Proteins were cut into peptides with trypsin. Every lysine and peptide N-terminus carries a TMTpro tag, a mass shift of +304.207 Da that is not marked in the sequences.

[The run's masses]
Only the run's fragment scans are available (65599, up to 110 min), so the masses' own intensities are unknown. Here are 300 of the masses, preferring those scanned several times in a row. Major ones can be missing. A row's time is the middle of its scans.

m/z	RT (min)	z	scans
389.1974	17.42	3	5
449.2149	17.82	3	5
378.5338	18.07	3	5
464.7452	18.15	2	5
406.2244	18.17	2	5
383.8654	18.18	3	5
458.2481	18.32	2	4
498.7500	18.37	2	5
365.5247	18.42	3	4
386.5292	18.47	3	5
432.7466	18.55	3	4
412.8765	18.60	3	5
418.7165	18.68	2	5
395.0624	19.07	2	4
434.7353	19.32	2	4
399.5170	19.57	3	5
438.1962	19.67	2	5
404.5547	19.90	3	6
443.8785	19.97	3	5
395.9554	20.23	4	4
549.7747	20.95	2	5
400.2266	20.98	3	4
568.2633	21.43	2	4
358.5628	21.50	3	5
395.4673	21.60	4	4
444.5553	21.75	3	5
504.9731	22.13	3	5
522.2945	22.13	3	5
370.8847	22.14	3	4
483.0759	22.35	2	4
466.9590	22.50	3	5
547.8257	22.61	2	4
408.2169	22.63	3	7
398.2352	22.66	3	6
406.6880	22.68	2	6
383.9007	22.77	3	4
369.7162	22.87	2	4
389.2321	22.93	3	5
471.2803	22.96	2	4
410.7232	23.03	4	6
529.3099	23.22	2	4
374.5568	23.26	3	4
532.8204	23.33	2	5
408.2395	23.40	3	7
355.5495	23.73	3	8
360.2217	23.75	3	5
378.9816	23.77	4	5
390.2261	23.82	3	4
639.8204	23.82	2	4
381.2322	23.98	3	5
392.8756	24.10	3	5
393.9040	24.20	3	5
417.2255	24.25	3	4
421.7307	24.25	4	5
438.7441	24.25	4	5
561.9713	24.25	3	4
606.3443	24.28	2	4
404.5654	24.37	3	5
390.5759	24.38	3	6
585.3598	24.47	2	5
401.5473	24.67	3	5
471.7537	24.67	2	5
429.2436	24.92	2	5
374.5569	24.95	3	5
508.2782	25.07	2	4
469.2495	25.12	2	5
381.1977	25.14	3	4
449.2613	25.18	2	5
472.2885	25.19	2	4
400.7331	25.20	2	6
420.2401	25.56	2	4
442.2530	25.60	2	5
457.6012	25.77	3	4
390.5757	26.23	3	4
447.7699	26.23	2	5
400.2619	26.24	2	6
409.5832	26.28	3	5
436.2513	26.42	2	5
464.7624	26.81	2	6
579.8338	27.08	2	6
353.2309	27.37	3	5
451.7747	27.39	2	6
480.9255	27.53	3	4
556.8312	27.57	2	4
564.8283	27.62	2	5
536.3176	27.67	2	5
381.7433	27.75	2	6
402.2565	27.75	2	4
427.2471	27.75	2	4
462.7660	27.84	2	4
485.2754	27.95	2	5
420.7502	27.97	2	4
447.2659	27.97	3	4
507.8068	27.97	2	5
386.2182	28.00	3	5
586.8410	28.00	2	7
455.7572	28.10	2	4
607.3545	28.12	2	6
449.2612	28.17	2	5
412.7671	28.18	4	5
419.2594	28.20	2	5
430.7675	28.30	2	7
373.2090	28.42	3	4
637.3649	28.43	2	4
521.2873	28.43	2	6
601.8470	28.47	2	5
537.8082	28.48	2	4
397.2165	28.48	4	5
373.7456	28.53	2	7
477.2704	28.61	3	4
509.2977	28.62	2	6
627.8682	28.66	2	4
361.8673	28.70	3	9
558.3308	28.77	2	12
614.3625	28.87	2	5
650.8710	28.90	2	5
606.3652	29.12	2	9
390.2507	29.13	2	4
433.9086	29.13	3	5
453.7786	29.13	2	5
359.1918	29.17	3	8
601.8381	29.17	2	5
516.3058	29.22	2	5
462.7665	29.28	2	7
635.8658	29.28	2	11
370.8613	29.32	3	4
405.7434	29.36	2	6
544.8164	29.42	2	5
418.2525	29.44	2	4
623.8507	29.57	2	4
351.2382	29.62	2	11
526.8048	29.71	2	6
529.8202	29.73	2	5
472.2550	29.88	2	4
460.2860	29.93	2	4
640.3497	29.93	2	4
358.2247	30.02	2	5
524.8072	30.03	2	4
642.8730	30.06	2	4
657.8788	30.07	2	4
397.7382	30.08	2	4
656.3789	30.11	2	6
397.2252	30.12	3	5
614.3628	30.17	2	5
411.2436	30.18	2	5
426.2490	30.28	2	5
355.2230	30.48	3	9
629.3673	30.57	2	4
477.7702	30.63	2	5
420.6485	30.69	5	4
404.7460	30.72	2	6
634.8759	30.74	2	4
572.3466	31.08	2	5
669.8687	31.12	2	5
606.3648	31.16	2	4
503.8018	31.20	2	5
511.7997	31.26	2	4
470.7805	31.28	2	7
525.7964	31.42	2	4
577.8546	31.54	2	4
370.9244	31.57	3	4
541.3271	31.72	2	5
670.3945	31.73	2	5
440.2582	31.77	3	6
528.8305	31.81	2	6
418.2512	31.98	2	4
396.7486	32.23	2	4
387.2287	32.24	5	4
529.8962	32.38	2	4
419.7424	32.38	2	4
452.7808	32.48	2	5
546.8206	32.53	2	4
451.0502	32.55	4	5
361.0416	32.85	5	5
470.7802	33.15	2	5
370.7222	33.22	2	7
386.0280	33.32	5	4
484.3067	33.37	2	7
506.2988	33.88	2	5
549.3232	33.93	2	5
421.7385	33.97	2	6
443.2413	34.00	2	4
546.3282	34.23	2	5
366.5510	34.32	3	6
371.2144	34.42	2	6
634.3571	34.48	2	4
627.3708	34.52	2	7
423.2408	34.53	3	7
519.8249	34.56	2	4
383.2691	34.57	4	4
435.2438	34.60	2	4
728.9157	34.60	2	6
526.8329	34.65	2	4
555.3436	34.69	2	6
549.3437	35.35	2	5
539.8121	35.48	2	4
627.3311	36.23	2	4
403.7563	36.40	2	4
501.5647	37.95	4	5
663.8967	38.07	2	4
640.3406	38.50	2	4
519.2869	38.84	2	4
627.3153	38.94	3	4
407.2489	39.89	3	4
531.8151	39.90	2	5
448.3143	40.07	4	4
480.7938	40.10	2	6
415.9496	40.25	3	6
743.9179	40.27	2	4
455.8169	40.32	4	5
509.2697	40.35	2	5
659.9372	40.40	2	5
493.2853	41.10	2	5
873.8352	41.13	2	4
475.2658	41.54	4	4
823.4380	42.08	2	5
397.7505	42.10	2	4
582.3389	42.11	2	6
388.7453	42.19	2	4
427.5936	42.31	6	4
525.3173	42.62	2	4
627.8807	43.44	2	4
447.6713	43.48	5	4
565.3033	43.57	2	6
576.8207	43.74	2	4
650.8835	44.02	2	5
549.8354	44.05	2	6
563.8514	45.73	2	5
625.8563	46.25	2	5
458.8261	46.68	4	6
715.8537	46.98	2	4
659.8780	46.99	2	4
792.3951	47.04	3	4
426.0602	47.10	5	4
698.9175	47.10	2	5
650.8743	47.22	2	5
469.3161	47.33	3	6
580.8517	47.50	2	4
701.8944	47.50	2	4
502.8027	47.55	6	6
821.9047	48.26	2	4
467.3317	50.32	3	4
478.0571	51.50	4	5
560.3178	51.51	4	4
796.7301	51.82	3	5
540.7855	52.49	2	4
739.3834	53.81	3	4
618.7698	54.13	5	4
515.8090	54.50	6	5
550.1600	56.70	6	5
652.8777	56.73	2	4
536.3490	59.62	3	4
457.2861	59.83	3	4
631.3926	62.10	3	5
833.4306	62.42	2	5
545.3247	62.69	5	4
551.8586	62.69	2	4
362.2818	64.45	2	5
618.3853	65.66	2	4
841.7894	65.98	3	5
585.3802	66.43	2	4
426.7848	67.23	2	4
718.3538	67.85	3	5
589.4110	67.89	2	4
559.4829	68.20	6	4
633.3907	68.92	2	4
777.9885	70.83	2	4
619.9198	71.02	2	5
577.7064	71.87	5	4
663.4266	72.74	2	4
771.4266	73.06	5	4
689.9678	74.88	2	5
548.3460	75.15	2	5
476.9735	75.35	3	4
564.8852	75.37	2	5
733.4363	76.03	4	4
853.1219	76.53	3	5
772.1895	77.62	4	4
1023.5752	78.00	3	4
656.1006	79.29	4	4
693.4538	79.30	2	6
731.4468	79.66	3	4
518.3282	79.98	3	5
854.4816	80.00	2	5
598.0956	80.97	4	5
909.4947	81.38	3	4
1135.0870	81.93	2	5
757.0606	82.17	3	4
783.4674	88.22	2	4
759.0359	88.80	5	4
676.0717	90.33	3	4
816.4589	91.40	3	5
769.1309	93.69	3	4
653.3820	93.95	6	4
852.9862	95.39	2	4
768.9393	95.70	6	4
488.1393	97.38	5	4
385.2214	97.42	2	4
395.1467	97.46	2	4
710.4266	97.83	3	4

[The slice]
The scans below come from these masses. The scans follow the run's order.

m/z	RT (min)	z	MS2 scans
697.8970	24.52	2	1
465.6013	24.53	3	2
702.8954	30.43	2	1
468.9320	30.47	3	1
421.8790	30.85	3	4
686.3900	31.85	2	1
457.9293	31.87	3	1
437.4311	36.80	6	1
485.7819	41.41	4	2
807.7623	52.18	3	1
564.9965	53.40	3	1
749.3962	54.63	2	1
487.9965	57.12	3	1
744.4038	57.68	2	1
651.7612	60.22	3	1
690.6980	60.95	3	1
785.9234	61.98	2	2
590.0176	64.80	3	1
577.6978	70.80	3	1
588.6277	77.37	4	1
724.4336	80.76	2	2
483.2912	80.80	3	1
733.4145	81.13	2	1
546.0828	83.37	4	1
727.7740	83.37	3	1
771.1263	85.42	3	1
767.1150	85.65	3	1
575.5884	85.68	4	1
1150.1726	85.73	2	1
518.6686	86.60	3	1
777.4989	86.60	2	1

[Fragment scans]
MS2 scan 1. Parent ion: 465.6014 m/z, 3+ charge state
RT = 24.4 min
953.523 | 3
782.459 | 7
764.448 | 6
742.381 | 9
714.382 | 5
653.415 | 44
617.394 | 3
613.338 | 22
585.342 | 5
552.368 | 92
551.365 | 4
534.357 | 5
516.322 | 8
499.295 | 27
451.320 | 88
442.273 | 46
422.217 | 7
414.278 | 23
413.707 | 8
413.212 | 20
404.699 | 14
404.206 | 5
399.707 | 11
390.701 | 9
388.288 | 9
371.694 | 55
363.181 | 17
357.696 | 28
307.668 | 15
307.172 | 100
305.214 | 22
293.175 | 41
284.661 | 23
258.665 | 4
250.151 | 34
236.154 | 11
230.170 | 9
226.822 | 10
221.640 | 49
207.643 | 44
Annotation: 451.320: y1 +K; 552.368: y2 +T; 653.415: y3 +T; 782.459: y4 +E; 953.523: y6 +GN; 442.273: b1 +H; 221.640: b1++; 499.295: b2 +G; 250.151: b2++; 613.338: b3 +N; 307.172: b3++; 742.381: b4 +E; 371.694: b4++; 422.217: b5++ +T; 534.357: y2-H2O; 764.448: y4-H2O; 363.181: b4-NH3++; 413.212: b5-H2O++; 413.707: b5-NH3++; 414.278: a1; 585.342: a3; 714.382: a4; 305.214: intact tag
Assignment: HGNETTK (99%)

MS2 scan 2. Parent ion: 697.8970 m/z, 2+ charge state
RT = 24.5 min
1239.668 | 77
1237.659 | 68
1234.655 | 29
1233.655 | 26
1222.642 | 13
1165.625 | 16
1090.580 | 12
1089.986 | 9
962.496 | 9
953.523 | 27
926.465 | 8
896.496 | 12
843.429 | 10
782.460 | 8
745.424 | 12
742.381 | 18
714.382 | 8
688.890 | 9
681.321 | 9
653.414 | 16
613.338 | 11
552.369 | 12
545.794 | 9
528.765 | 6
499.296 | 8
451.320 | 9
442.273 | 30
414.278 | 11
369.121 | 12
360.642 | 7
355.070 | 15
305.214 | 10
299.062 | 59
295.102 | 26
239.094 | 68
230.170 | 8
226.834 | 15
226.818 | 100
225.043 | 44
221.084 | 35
Same neutral mass as scan 1, at another charge and at about the same time. Shared peaks include that scan's b2, b3, b4, y1, y2, y3, y4 and y6.
Annotation: 451.320: y1 +K; 552.369: y2 +T; 653.414: y3 +T; 782.460: y4 +E; 896.496: y5 +N; 953.523: y6 +G; 442.273: b1 +H; 499.296: b2 +G; 613.338: b3 +N; 742.381: b4 +E; 843.429: b5 +T; 926.465: b6-H2O; 414.278: a1; 714.382: a4; 688.890: precursor-H2O++; 305.214: intact tag
Assignment: HGNETTK (99%)

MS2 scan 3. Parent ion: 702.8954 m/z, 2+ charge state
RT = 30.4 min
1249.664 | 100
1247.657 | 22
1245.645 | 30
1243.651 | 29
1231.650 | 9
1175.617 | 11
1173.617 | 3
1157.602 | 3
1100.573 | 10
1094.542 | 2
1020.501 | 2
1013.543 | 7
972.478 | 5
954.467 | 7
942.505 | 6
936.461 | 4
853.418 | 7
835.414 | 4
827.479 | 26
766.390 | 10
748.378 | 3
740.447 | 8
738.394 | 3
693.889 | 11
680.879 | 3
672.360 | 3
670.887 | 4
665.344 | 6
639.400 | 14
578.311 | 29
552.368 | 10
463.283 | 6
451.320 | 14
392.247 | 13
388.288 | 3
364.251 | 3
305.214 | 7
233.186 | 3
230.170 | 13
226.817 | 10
Annotation: 451.320: y1 +K; 552.368: y2 +T; 639.400: y3 +S; 740.447: y4 +T; 827.479: y5 +S; 942.505: y6 +D; 1013.543: y7 +A; 392.247: b1 +S; 463.283: b2 +A; 578.311: b3 +D; 665.344: b4 +S; 766.390: b5 +T; 853.418: b6 +S; 954.467: b7 +T; 748.378: b5-H2O; 835.414: b6-H2O; 936.461: b7-H2O; 364.251: a1; 738.394: a5; 693.889: precursor-H2O++; 305.214: intact tag
Assignment: SADSTSTK (99%)

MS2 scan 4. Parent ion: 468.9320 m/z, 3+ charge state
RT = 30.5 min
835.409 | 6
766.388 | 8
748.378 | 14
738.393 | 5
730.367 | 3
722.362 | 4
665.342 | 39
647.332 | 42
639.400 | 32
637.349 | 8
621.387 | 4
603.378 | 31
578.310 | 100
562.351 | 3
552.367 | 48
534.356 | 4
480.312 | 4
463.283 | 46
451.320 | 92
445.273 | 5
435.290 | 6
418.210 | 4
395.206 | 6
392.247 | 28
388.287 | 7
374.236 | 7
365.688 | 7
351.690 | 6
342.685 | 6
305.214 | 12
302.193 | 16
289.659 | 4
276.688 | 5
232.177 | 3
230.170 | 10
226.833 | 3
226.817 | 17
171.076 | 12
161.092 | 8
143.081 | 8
The same neutral mass as scan 3, in a different charge state and at about the same time. Recurring here: that scan's b1, b2, b3, b4, b5, y1, y2 and y3.
Annotation: 451.320: y1 +K; 552.367: y2 +T; 276.688: y2++; 639.400: y3 +S; 392.247: b1 +S; 463.283: b2 +A; 578.310: b3 +D; 665.342: b4 +S; 766.388: b5 +T; 534.356: y2-H2O; 621.387: y3-H2O; 445.273: b2-H2O; 647.332: b4-H2O; 748.378: b5-H2O; 835.409: b6-H2O; 435.290: a2; 637.349: a4; 738.393: a5; 305.214: intact tag
Assignment: SADSTSTK (99%)

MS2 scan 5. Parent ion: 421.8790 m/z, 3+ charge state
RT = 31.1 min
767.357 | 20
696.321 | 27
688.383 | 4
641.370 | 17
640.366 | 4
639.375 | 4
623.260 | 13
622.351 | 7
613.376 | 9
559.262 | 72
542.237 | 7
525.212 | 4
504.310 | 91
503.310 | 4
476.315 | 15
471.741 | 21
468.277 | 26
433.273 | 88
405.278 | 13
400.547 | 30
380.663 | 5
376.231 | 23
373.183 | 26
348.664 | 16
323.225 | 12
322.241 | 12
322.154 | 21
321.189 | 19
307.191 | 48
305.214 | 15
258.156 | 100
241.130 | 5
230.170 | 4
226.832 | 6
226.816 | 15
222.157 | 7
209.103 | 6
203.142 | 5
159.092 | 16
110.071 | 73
Annotation: 322.154: y2 +M[+15.9949]R; 623.260: y4 +WN[+0.9840]; 380.663: y5++ +H; 433.273: b1 +Q; 504.310: b2 +A; 641.370: b3 +H; 321.189: b3++; 471.741: b5++ +WN[+0.9840]; 258.156: y2-CH4SO; 373.183: y3-CH4SO; 559.262: y4-CH4SO; 696.321: y5-CH4SO; 348.664: y5-CH4SO++; 767.357: y6-CH4SO; 405.278: a1; 476.315: a2; 613.376: a3; 400.547: precursor-CH4SO+++; 209.103: internal AH; 110.071: H immonium; 159.092: W immonium; 305.214: intact tag
Assignment: QAHWN[+0.9840]M[+15.9949]R (90%)

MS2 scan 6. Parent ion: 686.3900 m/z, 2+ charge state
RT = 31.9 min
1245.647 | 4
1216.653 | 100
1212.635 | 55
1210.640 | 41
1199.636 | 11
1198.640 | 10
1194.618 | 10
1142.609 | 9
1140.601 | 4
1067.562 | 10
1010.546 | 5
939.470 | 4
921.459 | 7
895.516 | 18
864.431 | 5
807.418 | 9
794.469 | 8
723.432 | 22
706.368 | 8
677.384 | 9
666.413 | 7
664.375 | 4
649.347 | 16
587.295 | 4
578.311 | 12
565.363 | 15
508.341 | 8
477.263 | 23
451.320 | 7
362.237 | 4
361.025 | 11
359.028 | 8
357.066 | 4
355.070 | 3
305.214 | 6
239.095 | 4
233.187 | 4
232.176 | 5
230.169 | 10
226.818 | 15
Annotation: 451.320: y1 +K; 508.341: y2 +G; 565.363: y3 +G; 666.413: y4 +T; 723.432: y5 +G; 794.469: y6 +A; 895.516: y7 +T; 1010.546: y8 +D; 362.237: b1 +G; 477.263: b2 +D; 578.311: b3 +T; 649.347: b4 +A; 706.368: b5 +G; 807.418: b6 +T; 864.431: b7 +G; 921.459: b8 +G; 677.384: precursor-H2O++; 305.214: intact tag
Assignment: GDTAGTGGK (99%)

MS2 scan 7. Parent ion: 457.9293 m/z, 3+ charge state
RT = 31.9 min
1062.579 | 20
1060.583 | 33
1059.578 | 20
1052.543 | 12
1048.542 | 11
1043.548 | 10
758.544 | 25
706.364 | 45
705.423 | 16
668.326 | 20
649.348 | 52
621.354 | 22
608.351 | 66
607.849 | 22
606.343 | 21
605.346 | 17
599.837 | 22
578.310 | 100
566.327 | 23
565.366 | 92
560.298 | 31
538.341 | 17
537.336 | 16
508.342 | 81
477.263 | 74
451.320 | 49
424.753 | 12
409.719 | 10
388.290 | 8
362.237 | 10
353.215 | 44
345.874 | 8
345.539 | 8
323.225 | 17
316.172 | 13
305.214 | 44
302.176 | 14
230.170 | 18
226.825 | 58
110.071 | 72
The same neutral mass as scan 6, at another charge and at about the same time. The peaks in common include scan 6's b1, b2, b3, b4, b5, y1, y2 and y3.
Annotation: 451.320: y1 +K; 508.342: y2 +G; 565.366: y3 +G; 362.237: b1 +G; 477.263: b2 +D; 578.310: b3 +T; 649.348: b4 +A; 706.364: b5 +G; 705.423: y5-H2O; 353.215: y5-H2O++; 560.298: b3-H2O; 621.354: a4; 305.214: intact tag
Assignment: GDTAGTGGK (99%)

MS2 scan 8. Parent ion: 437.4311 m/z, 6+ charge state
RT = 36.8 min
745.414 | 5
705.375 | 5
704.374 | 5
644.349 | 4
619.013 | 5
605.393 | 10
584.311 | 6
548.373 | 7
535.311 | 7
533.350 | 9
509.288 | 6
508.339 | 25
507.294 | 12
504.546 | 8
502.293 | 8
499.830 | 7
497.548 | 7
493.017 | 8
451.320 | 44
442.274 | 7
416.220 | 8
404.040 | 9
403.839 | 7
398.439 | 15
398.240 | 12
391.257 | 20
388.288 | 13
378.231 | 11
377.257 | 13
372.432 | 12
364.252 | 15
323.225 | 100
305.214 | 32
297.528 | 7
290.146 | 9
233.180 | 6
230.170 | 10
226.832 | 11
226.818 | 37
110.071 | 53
Annotation: none made
Assignment: none found

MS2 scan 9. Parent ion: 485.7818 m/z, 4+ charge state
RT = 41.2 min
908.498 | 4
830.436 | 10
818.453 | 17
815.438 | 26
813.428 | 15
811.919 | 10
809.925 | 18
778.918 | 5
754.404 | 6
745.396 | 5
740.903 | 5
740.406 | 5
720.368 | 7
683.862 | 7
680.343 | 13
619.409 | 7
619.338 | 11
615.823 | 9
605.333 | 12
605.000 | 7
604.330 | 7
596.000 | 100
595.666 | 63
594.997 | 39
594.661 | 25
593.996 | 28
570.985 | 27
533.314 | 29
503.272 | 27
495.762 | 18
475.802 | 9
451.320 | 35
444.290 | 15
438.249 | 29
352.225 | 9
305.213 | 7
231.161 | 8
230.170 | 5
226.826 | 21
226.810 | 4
Annotation: 451.320: y1 +K; 475.802: y5++; 533.314: y6++ +D; 619.338: y8++ +GD; 683.862: y9++ +E; 740.406: y10++ +I; 231.161: b1++ +R; 352.225: b3++ +IE; 438.249: b5++ +GD; 495.762: b6++ +D; 745.396: b10++; 615.823: b8-NH3++; 680.343: b9-NH3++; 305.213: intact tag; 740.903: y10++ isotope
Assignment: RIEGDDRTELK (99%)

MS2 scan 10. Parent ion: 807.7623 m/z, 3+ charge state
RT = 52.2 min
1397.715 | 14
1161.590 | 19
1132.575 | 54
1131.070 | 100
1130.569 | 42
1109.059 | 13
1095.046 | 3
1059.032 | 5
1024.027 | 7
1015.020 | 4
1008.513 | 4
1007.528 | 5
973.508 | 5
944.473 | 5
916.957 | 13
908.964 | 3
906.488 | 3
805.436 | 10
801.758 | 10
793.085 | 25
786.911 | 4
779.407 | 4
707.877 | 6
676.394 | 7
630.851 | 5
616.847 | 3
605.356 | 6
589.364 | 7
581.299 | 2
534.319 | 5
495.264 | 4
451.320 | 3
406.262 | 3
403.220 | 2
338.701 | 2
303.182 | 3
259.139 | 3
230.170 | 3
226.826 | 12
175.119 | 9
Annotation: 175.119: y1 +R; 589.364: y5; 1161.590: y10; 581.299: y10++; 707.877: y12++ +PR; 908.964: y16++; 944.473: y17++ +A; 1008.513: y18++ +Q; 406.262: b1 +T; 534.319: b2 +Q; 605.356: b3 +A; 676.394: b4 +A; 805.436: b5 +E; 906.488: b6 +T; 1007.528: b7 +T; 630.851: b9++ +PR; 916.957: b14++; 973.508: b15++ +L; 1024.027: b16++ +T; 259.139: y2-NH3; 1397.715: y12-NH3; 786.911: b12-NH3++; 1015.020: b16-H2O++; 801.758: precursor-H2O+++
Assignment: TQAAETTPRPTMNELTVTR (99%)

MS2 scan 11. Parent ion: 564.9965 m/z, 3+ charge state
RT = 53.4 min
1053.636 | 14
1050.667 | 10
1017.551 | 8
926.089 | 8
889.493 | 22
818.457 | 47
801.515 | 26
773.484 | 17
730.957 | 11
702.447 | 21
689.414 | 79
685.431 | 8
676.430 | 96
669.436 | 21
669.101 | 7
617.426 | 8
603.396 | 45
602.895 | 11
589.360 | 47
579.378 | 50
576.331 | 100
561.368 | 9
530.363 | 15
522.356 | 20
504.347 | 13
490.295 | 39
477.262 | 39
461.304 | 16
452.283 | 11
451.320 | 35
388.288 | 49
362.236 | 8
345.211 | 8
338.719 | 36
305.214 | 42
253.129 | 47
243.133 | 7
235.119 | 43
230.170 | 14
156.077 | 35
Annotation: 451.320: y1 +K; 522.356: y2 +A; 579.378: y3 +G; 676.430: y4 +P; 338.719: y4++; 362.236: b1 +G; 477.262: b2 +D; 576.331: b3 +V; 689.414: b4 +L; 818.457: b5 +E; 889.493: b6 +A; 1017.551: b7 +Q; 504.347: y2-H2O; 561.368: y3-H2O; 243.133: internal LE; 305.214: intact tag
Assignment: GDVLEAQPGAK (99%)

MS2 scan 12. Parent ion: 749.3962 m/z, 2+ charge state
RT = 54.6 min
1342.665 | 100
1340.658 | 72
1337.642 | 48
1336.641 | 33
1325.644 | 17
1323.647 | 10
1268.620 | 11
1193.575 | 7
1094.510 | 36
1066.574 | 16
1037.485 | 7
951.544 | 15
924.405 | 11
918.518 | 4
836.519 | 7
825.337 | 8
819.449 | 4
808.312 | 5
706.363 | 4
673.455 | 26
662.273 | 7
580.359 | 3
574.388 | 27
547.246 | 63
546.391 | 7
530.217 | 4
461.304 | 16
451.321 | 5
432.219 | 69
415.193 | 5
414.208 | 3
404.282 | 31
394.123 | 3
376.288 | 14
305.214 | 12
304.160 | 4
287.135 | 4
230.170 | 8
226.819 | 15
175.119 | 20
Annotation: 175.119: y1 +R; 304.160: y2 +E; 432.219: y3 +Q; 547.246: y4 +D; 662.273: y5 +D; 825.337: y6 +Y; 924.405: y7 +V; 1037.485: y8 +I; 1094.510: y9 +G; 404.282: b1 +V; 461.304: b2 +G; 574.388: b3 +I; 673.455: b4 +V; 836.519: b5 +Y; 951.544: b6 +D; 1066.574: b7 +D; 287.135: y2-NH3; 414.208: y3-H2O; 415.193: y3-NH3; 530.217: y4-NH3; 808.312: y6-NH3; 376.288: a1; 546.391: a3; 394.123: internal YDD; 305.214: intact tag
Assignment: VGIVYDDQER (99%)

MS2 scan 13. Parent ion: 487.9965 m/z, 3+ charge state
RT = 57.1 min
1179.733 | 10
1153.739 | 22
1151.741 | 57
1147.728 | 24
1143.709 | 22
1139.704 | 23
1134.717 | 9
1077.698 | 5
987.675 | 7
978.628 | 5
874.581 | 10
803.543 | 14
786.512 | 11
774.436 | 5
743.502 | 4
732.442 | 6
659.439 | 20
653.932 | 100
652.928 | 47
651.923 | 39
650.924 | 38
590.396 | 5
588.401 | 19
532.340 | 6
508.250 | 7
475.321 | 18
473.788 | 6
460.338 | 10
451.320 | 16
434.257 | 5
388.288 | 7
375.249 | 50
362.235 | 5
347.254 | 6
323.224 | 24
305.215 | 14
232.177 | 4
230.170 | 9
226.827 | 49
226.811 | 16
Annotation: 803.543: y4; 874.581: y5 +A; 987.675: y6 +L; 362.235: b1 +G; 475.321: b2 +L; 588.401: b3 +L; 659.439: b4 +A; 590.396: y2-NH3; 786.512: y4-NH3; 305.215: intact tag
Assignment: GLLAPVKR (75%)

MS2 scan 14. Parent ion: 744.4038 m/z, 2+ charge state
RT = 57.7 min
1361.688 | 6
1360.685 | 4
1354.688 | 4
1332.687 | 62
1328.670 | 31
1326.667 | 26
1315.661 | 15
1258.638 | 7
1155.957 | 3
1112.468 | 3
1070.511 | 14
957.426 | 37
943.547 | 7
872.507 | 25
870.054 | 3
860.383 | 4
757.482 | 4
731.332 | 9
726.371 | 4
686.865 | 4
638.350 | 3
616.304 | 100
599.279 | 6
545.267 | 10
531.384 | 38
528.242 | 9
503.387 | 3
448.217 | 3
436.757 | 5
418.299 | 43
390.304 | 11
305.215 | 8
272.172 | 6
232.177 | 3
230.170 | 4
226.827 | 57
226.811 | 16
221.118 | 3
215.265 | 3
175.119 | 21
Annotation: 175.119: y1 +R; 448.217: y4 +SAD; 545.267: y5 +P; 616.304: y6 +A; 731.332: y7 +D; 860.383: y8 +E; 957.426: y9 +P; 1070.511: y10 +L; 418.299: b1 +L; 531.384: b2 +L; 757.482: b4 +PE; 872.507: b5 +D; 943.547: b6 +A; 528.242: y5-NH3; 599.279: y6-NH3; 390.304: a1; 503.387: a2; 305.215: intact tag
Assignment: LLPEDAPSADR (99%)

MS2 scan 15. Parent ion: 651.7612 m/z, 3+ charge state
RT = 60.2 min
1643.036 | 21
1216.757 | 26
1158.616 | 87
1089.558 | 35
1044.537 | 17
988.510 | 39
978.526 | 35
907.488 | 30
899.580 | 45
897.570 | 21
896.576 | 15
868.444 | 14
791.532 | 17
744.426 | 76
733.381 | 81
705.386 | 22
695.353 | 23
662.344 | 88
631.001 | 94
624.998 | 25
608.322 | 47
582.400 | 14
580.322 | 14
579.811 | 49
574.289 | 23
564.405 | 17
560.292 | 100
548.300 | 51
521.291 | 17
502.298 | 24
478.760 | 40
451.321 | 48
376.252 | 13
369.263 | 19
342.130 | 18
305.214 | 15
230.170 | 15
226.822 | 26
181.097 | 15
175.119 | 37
Annotation: 451.321: y1 +K; 564.405: y2 +L; 791.532: y5 +GGL; 1216.757: y9; 369.263: b1++ +K; 305.214: intact tag
Assignment: KPISQGGLLK (90%)

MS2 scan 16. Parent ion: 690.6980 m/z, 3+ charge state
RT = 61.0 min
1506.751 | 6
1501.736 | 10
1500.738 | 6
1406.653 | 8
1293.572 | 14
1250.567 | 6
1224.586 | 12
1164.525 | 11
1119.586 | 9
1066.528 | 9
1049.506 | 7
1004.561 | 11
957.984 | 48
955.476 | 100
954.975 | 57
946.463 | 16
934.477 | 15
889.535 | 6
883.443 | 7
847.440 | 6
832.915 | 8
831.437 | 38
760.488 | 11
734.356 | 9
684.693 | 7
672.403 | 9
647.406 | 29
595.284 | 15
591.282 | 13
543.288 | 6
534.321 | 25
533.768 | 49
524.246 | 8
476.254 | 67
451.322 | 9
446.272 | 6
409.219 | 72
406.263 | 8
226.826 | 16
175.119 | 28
Annotation: 175.119: y1 +R; 409.219: y3 +YA; 524.246: y4 +D; 595.284: y5 +A; 476.254: y8++ +SLR; 1066.528: y9 +D; 533.768: y9++; 591.282: y10++ +D; 832.915: y14++; 406.263: b1 +T; 534.321: b2 +Q; 647.406: b3 +L; 760.488: b4 +L; 889.535: b5 +E; 1004.561: b6 +D; 1119.586: b7 +D; 831.437: b12++; 734.356: y6-NH3; 847.440: y7-NH3; 934.477: y8-NH3; 1049.506: y9-NH3; 1164.525: y10-NH3; 1293.572: y11-NH3; 1406.653: y12-NH3; 684.693: precursor-H2O+++
Assignment: TQLLEDDSLRADYAR (99%)

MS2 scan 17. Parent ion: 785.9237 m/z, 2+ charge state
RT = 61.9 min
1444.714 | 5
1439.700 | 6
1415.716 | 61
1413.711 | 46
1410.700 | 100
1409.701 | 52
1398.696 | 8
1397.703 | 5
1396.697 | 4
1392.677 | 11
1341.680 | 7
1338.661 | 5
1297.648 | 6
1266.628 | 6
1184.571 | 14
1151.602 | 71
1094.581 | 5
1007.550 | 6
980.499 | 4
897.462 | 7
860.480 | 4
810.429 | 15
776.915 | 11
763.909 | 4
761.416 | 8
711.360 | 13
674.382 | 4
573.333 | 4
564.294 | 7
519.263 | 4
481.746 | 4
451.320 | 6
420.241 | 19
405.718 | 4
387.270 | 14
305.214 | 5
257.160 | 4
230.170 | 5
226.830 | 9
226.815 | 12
Annotation: 387.270: y3 +LVR; 573.333: y5 +GE; 674.382: y6 +T; 761.416: y7 +S; 860.480: y8 +V; 1007.550: y9 +F; 1094.581: y10 +S; 1151.602: y11 +G; 420.241: b1 +D; 564.294: b3 +GS; 711.360: b4 +F; 810.429: b5 +V; 897.462: b6 +S; 1184.571: b9 +TGE; 1297.648: b10 +L; 257.160: y2-NH3; 980.499: b7-H2O; 776.915: precursor-H2O++; 305.214: intact tag
Assignment: DGSFVSTGELVR (99%)

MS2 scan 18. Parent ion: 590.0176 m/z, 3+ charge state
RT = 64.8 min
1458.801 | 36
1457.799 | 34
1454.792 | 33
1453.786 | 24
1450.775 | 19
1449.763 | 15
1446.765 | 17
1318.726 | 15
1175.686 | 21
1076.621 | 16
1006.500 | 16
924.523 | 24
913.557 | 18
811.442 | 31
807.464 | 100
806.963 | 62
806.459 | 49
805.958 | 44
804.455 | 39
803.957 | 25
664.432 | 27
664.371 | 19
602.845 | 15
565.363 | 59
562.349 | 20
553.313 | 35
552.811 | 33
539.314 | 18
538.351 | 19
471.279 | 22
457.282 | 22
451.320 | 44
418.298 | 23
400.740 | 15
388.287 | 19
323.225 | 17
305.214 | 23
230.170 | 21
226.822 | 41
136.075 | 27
Annotation: 451.320: y1 +K; 565.363: y2 +N; 664.432: y3 +V; 471.279: b5++; 552.811: b6++ +Y; 664.371: b3-NH3; 811.442: b4-NH3; 924.523: b5-NH3; 136.075: Y immonium; 305.214: intact tag; 553.313: b6++ isotope
Assignment: RYGFIYVNK (99%)

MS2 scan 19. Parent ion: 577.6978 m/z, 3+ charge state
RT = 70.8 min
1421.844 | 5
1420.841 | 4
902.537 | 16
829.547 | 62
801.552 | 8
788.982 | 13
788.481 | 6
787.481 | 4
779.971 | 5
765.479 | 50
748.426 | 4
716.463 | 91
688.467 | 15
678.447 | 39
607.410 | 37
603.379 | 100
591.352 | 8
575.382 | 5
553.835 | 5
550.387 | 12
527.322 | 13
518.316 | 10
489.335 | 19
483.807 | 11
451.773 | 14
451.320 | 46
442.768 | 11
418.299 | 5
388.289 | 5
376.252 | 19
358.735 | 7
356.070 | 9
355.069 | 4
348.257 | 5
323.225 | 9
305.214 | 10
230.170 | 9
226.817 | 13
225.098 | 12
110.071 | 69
Annotation: 451.320: y1 +K; 550.387: y2 +V; 607.410: y3 +G; 678.447: y4 +A; 765.479: y5 +S; 902.537: y6 +H; 451.773: y6++; 376.252: b1 +A; 489.335: b2 +L; 603.379: b3 +N; 716.463: b4 +L; 829.547: b5 +L; 483.807: b6++ +H; 527.322: b7++ +S; 591.352: b9++ +AG; 442.768: y6-H2O++; 518.316: b7-H2O++; 553.835: b8-H2O++; 348.257: a1; 575.382: a3; 688.467: a4; 801.552: a5; 225.098: internal HS; 110.071: H immonium; 305.214: intact tag
Assignment: ALNLLHSAGVK (99%)

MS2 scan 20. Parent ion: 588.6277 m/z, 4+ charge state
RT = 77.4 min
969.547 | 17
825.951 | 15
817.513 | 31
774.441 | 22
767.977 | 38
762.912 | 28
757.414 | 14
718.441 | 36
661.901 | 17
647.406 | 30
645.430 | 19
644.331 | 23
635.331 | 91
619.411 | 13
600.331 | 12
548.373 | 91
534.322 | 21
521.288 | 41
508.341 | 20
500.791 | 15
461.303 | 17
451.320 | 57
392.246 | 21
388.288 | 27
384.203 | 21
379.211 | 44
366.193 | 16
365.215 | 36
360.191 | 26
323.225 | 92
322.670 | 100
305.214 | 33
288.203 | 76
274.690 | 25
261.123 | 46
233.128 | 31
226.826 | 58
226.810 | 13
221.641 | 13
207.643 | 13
Annotation: none made
Assignment: none found

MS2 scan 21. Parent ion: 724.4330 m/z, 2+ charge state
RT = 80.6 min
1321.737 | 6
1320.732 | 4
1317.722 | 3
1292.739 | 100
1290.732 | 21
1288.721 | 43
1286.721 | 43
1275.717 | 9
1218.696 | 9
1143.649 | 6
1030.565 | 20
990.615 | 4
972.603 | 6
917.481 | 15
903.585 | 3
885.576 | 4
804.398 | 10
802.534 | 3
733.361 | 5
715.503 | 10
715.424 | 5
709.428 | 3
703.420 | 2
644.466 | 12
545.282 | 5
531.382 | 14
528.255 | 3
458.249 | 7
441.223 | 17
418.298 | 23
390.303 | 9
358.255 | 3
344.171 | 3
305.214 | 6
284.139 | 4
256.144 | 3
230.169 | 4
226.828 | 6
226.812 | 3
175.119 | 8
Annotation: 175.119: y1 +R; 458.249: y3 +PW; 545.282: y4 +S; 733.361: y6 +ST; 804.398: y7 +A; 917.481: y8 +L; 1030.565: y9 +I; 418.298: b1 +L; 531.382: b2 +I; 644.466: b3 +L; 715.503: b4 +A; 802.534: b5 +S; 903.585: b6 +T; 990.615: b7 +S; 344.171: y2-NH3; 441.223: y3-NH3; 528.255: y4-NH3; 885.576: b6-H2O; 972.603: b7-H2O; 390.303: a1; 715.424: precursor-H2O++; 256.144: internal PW-CO; 284.139: internal PW; 305.214: intact tag
Assignment: LILASTSPWR (99%)

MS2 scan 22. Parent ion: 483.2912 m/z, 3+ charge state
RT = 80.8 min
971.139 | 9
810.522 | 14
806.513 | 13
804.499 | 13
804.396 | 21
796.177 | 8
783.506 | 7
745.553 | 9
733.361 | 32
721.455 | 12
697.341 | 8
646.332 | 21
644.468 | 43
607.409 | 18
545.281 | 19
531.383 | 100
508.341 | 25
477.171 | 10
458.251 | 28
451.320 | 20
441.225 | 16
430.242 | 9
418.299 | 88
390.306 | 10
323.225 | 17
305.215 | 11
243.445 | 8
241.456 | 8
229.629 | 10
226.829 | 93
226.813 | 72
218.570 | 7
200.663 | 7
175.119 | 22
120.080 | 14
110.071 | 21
The same neutral mass as scan 21, in a different charge state and at about the same time. Recurring here: that scan's b1, b2, b3, y1, y3, y4, y6 and y7.
Annotation: 175.119: y1 +R; 458.251: y3 +PW; 229.629: y3++; 545.281: y4 +S; 646.332: y5 +T; 733.361: y6 +S; 804.396: y7 +A; 418.299: b1 +L; 531.383: b2 +I; 644.468: b3 +L; 441.225: y3-NH3; 390.306: a1; 305.215: intact tag
Assignment: LILASTSPWR (99%)

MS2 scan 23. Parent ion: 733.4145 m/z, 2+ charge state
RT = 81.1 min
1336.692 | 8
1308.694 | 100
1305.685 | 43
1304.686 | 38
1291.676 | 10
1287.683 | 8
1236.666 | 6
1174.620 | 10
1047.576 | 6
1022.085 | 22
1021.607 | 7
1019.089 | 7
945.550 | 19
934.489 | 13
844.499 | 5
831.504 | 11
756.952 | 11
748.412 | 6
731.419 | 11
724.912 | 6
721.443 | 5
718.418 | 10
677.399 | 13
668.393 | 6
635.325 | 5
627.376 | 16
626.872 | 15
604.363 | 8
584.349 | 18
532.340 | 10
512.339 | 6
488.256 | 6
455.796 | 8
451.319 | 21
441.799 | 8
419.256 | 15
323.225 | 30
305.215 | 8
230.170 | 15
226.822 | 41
Annotation: 488.256: y4; 635.325: y5 +F; 748.412: y6 +L; 934.489: y7 +W; 1047.576: y8 +I; 419.256: b1 +N; 532.340: b2 +I; 718.418: b3 +W; 831.504: b4 +L; 305.215: intact tag
Assignment: NIWLFAQNR (90%)

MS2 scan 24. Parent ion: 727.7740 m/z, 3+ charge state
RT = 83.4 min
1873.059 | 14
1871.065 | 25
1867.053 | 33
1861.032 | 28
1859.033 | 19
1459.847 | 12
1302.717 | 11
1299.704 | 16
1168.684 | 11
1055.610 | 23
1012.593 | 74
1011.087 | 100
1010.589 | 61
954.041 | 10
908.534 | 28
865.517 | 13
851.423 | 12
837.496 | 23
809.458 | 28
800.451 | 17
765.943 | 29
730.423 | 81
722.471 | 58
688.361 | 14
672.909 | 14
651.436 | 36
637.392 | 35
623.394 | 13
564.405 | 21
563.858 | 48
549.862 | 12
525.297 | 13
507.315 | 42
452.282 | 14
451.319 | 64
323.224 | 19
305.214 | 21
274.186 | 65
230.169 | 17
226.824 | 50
Annotation: 451.319: y1 +K; 564.405: y2 +I; 651.436: y3 +S; 722.471: y4 +A; 837.496: y5 +D; 908.534: y6 +A; 1055.610: y7 +F; 1168.684: y8 +L; 865.517: y10++ +KE; 452.282: b1 +F; 507.315: b3++ +KE; 563.858: b4++ +L; 637.392: b5++ +F; 672.909: b6++ +A; 1459.847: b7 +D; 730.423: b7++; 765.943: b8++ +A; 809.458: b9++ +S; 800.451: b9-H2O++; 305.214: intact tag
Assignment: FKELFADASIK (99%)

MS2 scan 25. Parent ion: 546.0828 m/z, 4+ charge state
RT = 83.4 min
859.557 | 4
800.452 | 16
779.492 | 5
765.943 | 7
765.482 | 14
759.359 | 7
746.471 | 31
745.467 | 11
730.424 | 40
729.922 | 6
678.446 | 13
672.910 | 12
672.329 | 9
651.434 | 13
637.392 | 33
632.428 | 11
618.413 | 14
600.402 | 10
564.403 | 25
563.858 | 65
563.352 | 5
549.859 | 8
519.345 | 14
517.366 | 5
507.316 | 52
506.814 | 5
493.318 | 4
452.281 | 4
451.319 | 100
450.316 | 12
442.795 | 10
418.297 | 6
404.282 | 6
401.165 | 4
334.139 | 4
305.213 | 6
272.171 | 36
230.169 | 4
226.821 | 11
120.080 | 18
The same neutral mass as scan 24, in a different charge state and at about the same time. Shared peaks include that scan's b4++, b5++, b6++, b7++, b8++, y1, y2 and y3.
Annotation: 451.319: y1 +K; 564.403: y2 +I; 651.434: y3 +S; 452.281: b1 +F; 442.795: b2++ +K; 507.316: b3++ +E; 563.858: b4++ +L; 637.392: b5++ +F; 672.910: b6++ +A; 730.424: b7++ +D; 765.943: b8++ +A; 800.452: b9-H2O++; 334.139: internal FAD; 120.080: F immonium; 305.213: intact tag
Assignment: FKELFADASIK (99%)

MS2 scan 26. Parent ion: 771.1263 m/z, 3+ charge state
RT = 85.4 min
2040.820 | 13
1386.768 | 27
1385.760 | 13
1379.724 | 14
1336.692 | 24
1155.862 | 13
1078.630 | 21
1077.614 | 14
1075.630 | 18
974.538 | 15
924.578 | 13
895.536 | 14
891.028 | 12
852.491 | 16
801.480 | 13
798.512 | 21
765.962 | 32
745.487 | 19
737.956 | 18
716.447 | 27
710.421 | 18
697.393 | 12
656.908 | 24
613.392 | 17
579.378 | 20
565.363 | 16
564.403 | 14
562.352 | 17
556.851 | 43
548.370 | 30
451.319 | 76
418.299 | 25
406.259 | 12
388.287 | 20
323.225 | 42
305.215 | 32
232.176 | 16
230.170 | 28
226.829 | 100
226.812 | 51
Annotation: 451.319: y1 +K; 579.378: y2 +Q; 710.421: y3 +M; 852.491: y5 +AA; 556.851: b4++; 613.392: b5++ +L; 656.908: b6++ +S; 765.962: b8++ +FA; 801.480: b9++ +A; 562.352: y2-NH3; 305.215: intact tag
Assignment: KFLDLSFAAMQK (99%)

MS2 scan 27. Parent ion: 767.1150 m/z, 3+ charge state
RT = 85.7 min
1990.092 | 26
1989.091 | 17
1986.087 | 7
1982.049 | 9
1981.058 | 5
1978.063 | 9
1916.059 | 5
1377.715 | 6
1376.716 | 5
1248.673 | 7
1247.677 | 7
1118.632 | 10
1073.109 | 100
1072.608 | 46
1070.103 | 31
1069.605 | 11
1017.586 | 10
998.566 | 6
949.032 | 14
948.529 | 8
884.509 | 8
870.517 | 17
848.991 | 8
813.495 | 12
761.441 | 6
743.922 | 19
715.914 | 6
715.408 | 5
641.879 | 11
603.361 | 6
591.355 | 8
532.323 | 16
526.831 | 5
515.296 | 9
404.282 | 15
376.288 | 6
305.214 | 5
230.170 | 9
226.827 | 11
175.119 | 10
Annotation: 175.119: y1 +R; 532.323: y4 +PLF; 603.361: y5 +A; 813.495: y7 +PL; 870.517: y8 +G; 1017.586: y9 +F; 1118.632: y10 +T; 1247.677: y11 +E; 1376.716: y12 +E; 948.529: y14++ +SK; 404.282: b1 +V; 526.831: b4++ +SKE; 591.355: b5++ +E; 641.879: b6++ +T; 715.408: b7++ +F; 743.922: b8++ +G; 848.991: b10++ +PL; 884.509: b11++ +A; 515.296: y4-NH3; 376.288: a1; 761.441: precursor-NH3+++; 305.214: intact tag; 715.914: b7++ isotope; 949.032: y14++ isotope; 1248.673: y11 isotope; 1377.715: y12 isotope
Assignment: VSKEETFGPLAPLFR (99%)

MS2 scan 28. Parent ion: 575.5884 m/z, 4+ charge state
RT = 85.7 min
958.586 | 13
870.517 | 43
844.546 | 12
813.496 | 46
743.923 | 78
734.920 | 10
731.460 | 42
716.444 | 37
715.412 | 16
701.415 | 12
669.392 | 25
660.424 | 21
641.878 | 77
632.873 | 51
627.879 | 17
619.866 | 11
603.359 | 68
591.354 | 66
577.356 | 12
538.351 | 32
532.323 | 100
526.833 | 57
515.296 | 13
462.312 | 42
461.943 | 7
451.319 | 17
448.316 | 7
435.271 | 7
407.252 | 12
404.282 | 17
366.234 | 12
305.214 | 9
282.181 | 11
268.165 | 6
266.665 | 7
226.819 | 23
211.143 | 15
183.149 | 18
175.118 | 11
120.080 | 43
The same neutral mass as scan 27, in a different charge state and at about the same time. The peaks in common include scan 27's b6++, b7++, b8++, y1, y4, y5, y7 and y8.
Annotation: 175.118: y1 +R; 435.271: y3 +LF; 532.323: y4 +P; 266.665: y4++; 603.359: y5 +A; 716.444: y6 +L; 813.496: y7 +P; 407.252: y7++; 870.517: y8 +G; 404.282: b1 +V; 462.312: b3++ +SK; 526.833: b4++ +E; 591.354: b5++ +E; 641.878: b6++ +T; 715.412: b7++ +F; 743.923: b8++ +G; 515.296: y4-NH3; 632.873: b6-H2O++; 734.920: b8-H2O++; 183.149: internal PL-CO; 211.143: internal PL; 268.165: internal GPL; 282.181: internal PLA; 120.080: F immonium; 305.214: intact tag
Assignment: VSKEETFGPLAPLFR (99%)

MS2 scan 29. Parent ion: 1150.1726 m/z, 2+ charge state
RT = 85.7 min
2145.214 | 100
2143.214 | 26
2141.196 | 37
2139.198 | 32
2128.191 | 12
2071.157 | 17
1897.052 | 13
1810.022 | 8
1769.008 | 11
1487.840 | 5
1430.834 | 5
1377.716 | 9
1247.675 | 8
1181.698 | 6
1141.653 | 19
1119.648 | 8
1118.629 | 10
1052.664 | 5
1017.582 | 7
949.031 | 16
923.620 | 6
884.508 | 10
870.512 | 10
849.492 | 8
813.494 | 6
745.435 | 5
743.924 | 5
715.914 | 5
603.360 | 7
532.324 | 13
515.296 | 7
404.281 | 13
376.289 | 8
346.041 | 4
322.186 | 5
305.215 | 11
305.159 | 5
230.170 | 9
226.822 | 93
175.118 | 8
Same neutral mass as scan 28, at another charge and at about the same time. The peaks in common include that scan's b1, b8++, y1, y4, y5, y7 and y8.
Annotation: 175.118: y1 +R; 322.186: y2 +F; 532.324: y4 +PL; 603.360: y5 +A; 813.494: y7 +PL; 870.512: y8 +G; 1017.582: y9 +F; 1118.629: y10 +T; 1247.675: y11 +E; 404.281: b1 +V; 923.620: b3 +SK; 1052.664: b4 +E; 1181.698: b5 +E; 743.924: b8++ +TFG; 884.508: b11++ +PLA; 305.159: y2-NH3; 515.296: y4-NH3; 376.289: a1; 1141.653: precursor-NH3++; 305.215: intact tag
Assignment: VSKEETFGPLAPLFR (99%)

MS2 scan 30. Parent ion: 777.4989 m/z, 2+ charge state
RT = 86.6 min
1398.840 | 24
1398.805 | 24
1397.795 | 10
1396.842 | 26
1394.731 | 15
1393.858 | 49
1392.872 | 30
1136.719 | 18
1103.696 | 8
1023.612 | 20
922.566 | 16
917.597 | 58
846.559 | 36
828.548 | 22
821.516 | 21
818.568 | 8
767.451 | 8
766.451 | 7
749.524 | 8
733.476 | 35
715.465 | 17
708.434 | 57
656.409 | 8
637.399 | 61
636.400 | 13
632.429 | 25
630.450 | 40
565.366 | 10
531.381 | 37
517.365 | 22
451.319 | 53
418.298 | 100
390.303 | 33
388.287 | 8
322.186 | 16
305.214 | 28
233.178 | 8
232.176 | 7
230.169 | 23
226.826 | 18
Annotation: 451.319: y1 +K; 637.399: y2 +W; 708.434: y3 +A; 821.516: y4 +I; 922.566: y5 +T; 1023.612: y6 +T; 418.298: b1 +L; 531.381: b2 +L; 632.429: b3 +T; 733.476: b4 +T; 846.559: b5 +I; 917.597: b6 +A; 715.465: b4-H2O; 828.548: b5-H2O; 390.303: a1; 818.568: a5; 305.214: intact tag
Assignment: LLTTIAWK (99%)

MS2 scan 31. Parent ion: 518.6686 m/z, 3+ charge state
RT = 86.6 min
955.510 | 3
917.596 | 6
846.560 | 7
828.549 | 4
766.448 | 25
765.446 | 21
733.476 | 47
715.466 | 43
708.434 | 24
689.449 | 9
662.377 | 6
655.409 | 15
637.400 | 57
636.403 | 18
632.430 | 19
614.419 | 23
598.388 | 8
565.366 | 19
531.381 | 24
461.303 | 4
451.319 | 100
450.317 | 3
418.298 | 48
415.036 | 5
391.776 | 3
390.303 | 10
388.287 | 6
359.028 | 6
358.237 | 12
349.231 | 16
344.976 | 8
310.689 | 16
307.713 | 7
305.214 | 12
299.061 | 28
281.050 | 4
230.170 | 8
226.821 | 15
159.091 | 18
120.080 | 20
The same neutral mass as scan 30, at another charge and at about the same time. The peaks in common include that scan's b2, b3, b4, b5, b6, y1, y2 and y3.
Annotation: 451.319: y1 +K; 637.400: y2 +W; 708.434: y3 +A; 418.298: b1 +L; 531.381: b2 +L; 632.430: b3 +T; 733.476: b4 +T; 846.560: b5 +I; 917.596: b6 +A; 310.689: y2-NH3++; 614.419: b3-H2O; 715.466: b4-H2O; 828.549: b5-H2O; 390.303: a1; 159.091: W immonium; 305.214: intact tag
Assignment: LLTTIAWK (99%)

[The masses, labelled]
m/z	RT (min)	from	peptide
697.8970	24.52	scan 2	HGNETTK
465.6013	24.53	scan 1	HGNETTK
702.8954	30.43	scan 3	SADSTSTK
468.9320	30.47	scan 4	SADSTSTK
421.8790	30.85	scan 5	QAHWN[+0.9840]M[+15.9949]R
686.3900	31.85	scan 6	GDTAGTGGK
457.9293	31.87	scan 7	GDTAGTGGK
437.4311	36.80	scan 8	unknown
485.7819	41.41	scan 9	RIEGDDRTELK
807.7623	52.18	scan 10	TQAAETTPRPTMNELTVTR
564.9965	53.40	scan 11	GDVLEAQPGAK
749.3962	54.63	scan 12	VGIVYDDQER
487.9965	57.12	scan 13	GLLAPVKR (uncertain)
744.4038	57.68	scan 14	LLPEDAPSADR
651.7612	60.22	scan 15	KPISQGGLLK
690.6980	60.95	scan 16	TQLLEDDSLRADYAR
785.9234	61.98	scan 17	DGSFVSTGELVR
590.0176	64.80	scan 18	RYGFIYVNK
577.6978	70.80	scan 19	ALNLLHSAGVK
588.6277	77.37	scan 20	unknown
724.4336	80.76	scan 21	LILASTSPWR
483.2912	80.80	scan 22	LILASTSPWR
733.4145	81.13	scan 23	NIWLFAQNR
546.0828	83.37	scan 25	FKELFADASIK
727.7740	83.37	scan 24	FKELFADASIK
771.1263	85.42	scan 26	KFLDLSFAAMQK
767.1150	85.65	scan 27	VSKEETFGPLAPLFR
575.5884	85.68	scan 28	VSKEETFGPLAPLFR
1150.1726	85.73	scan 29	VSKEETFGPLAPLFR
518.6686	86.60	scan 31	LLTTIAWK
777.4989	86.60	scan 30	LLTTIAWK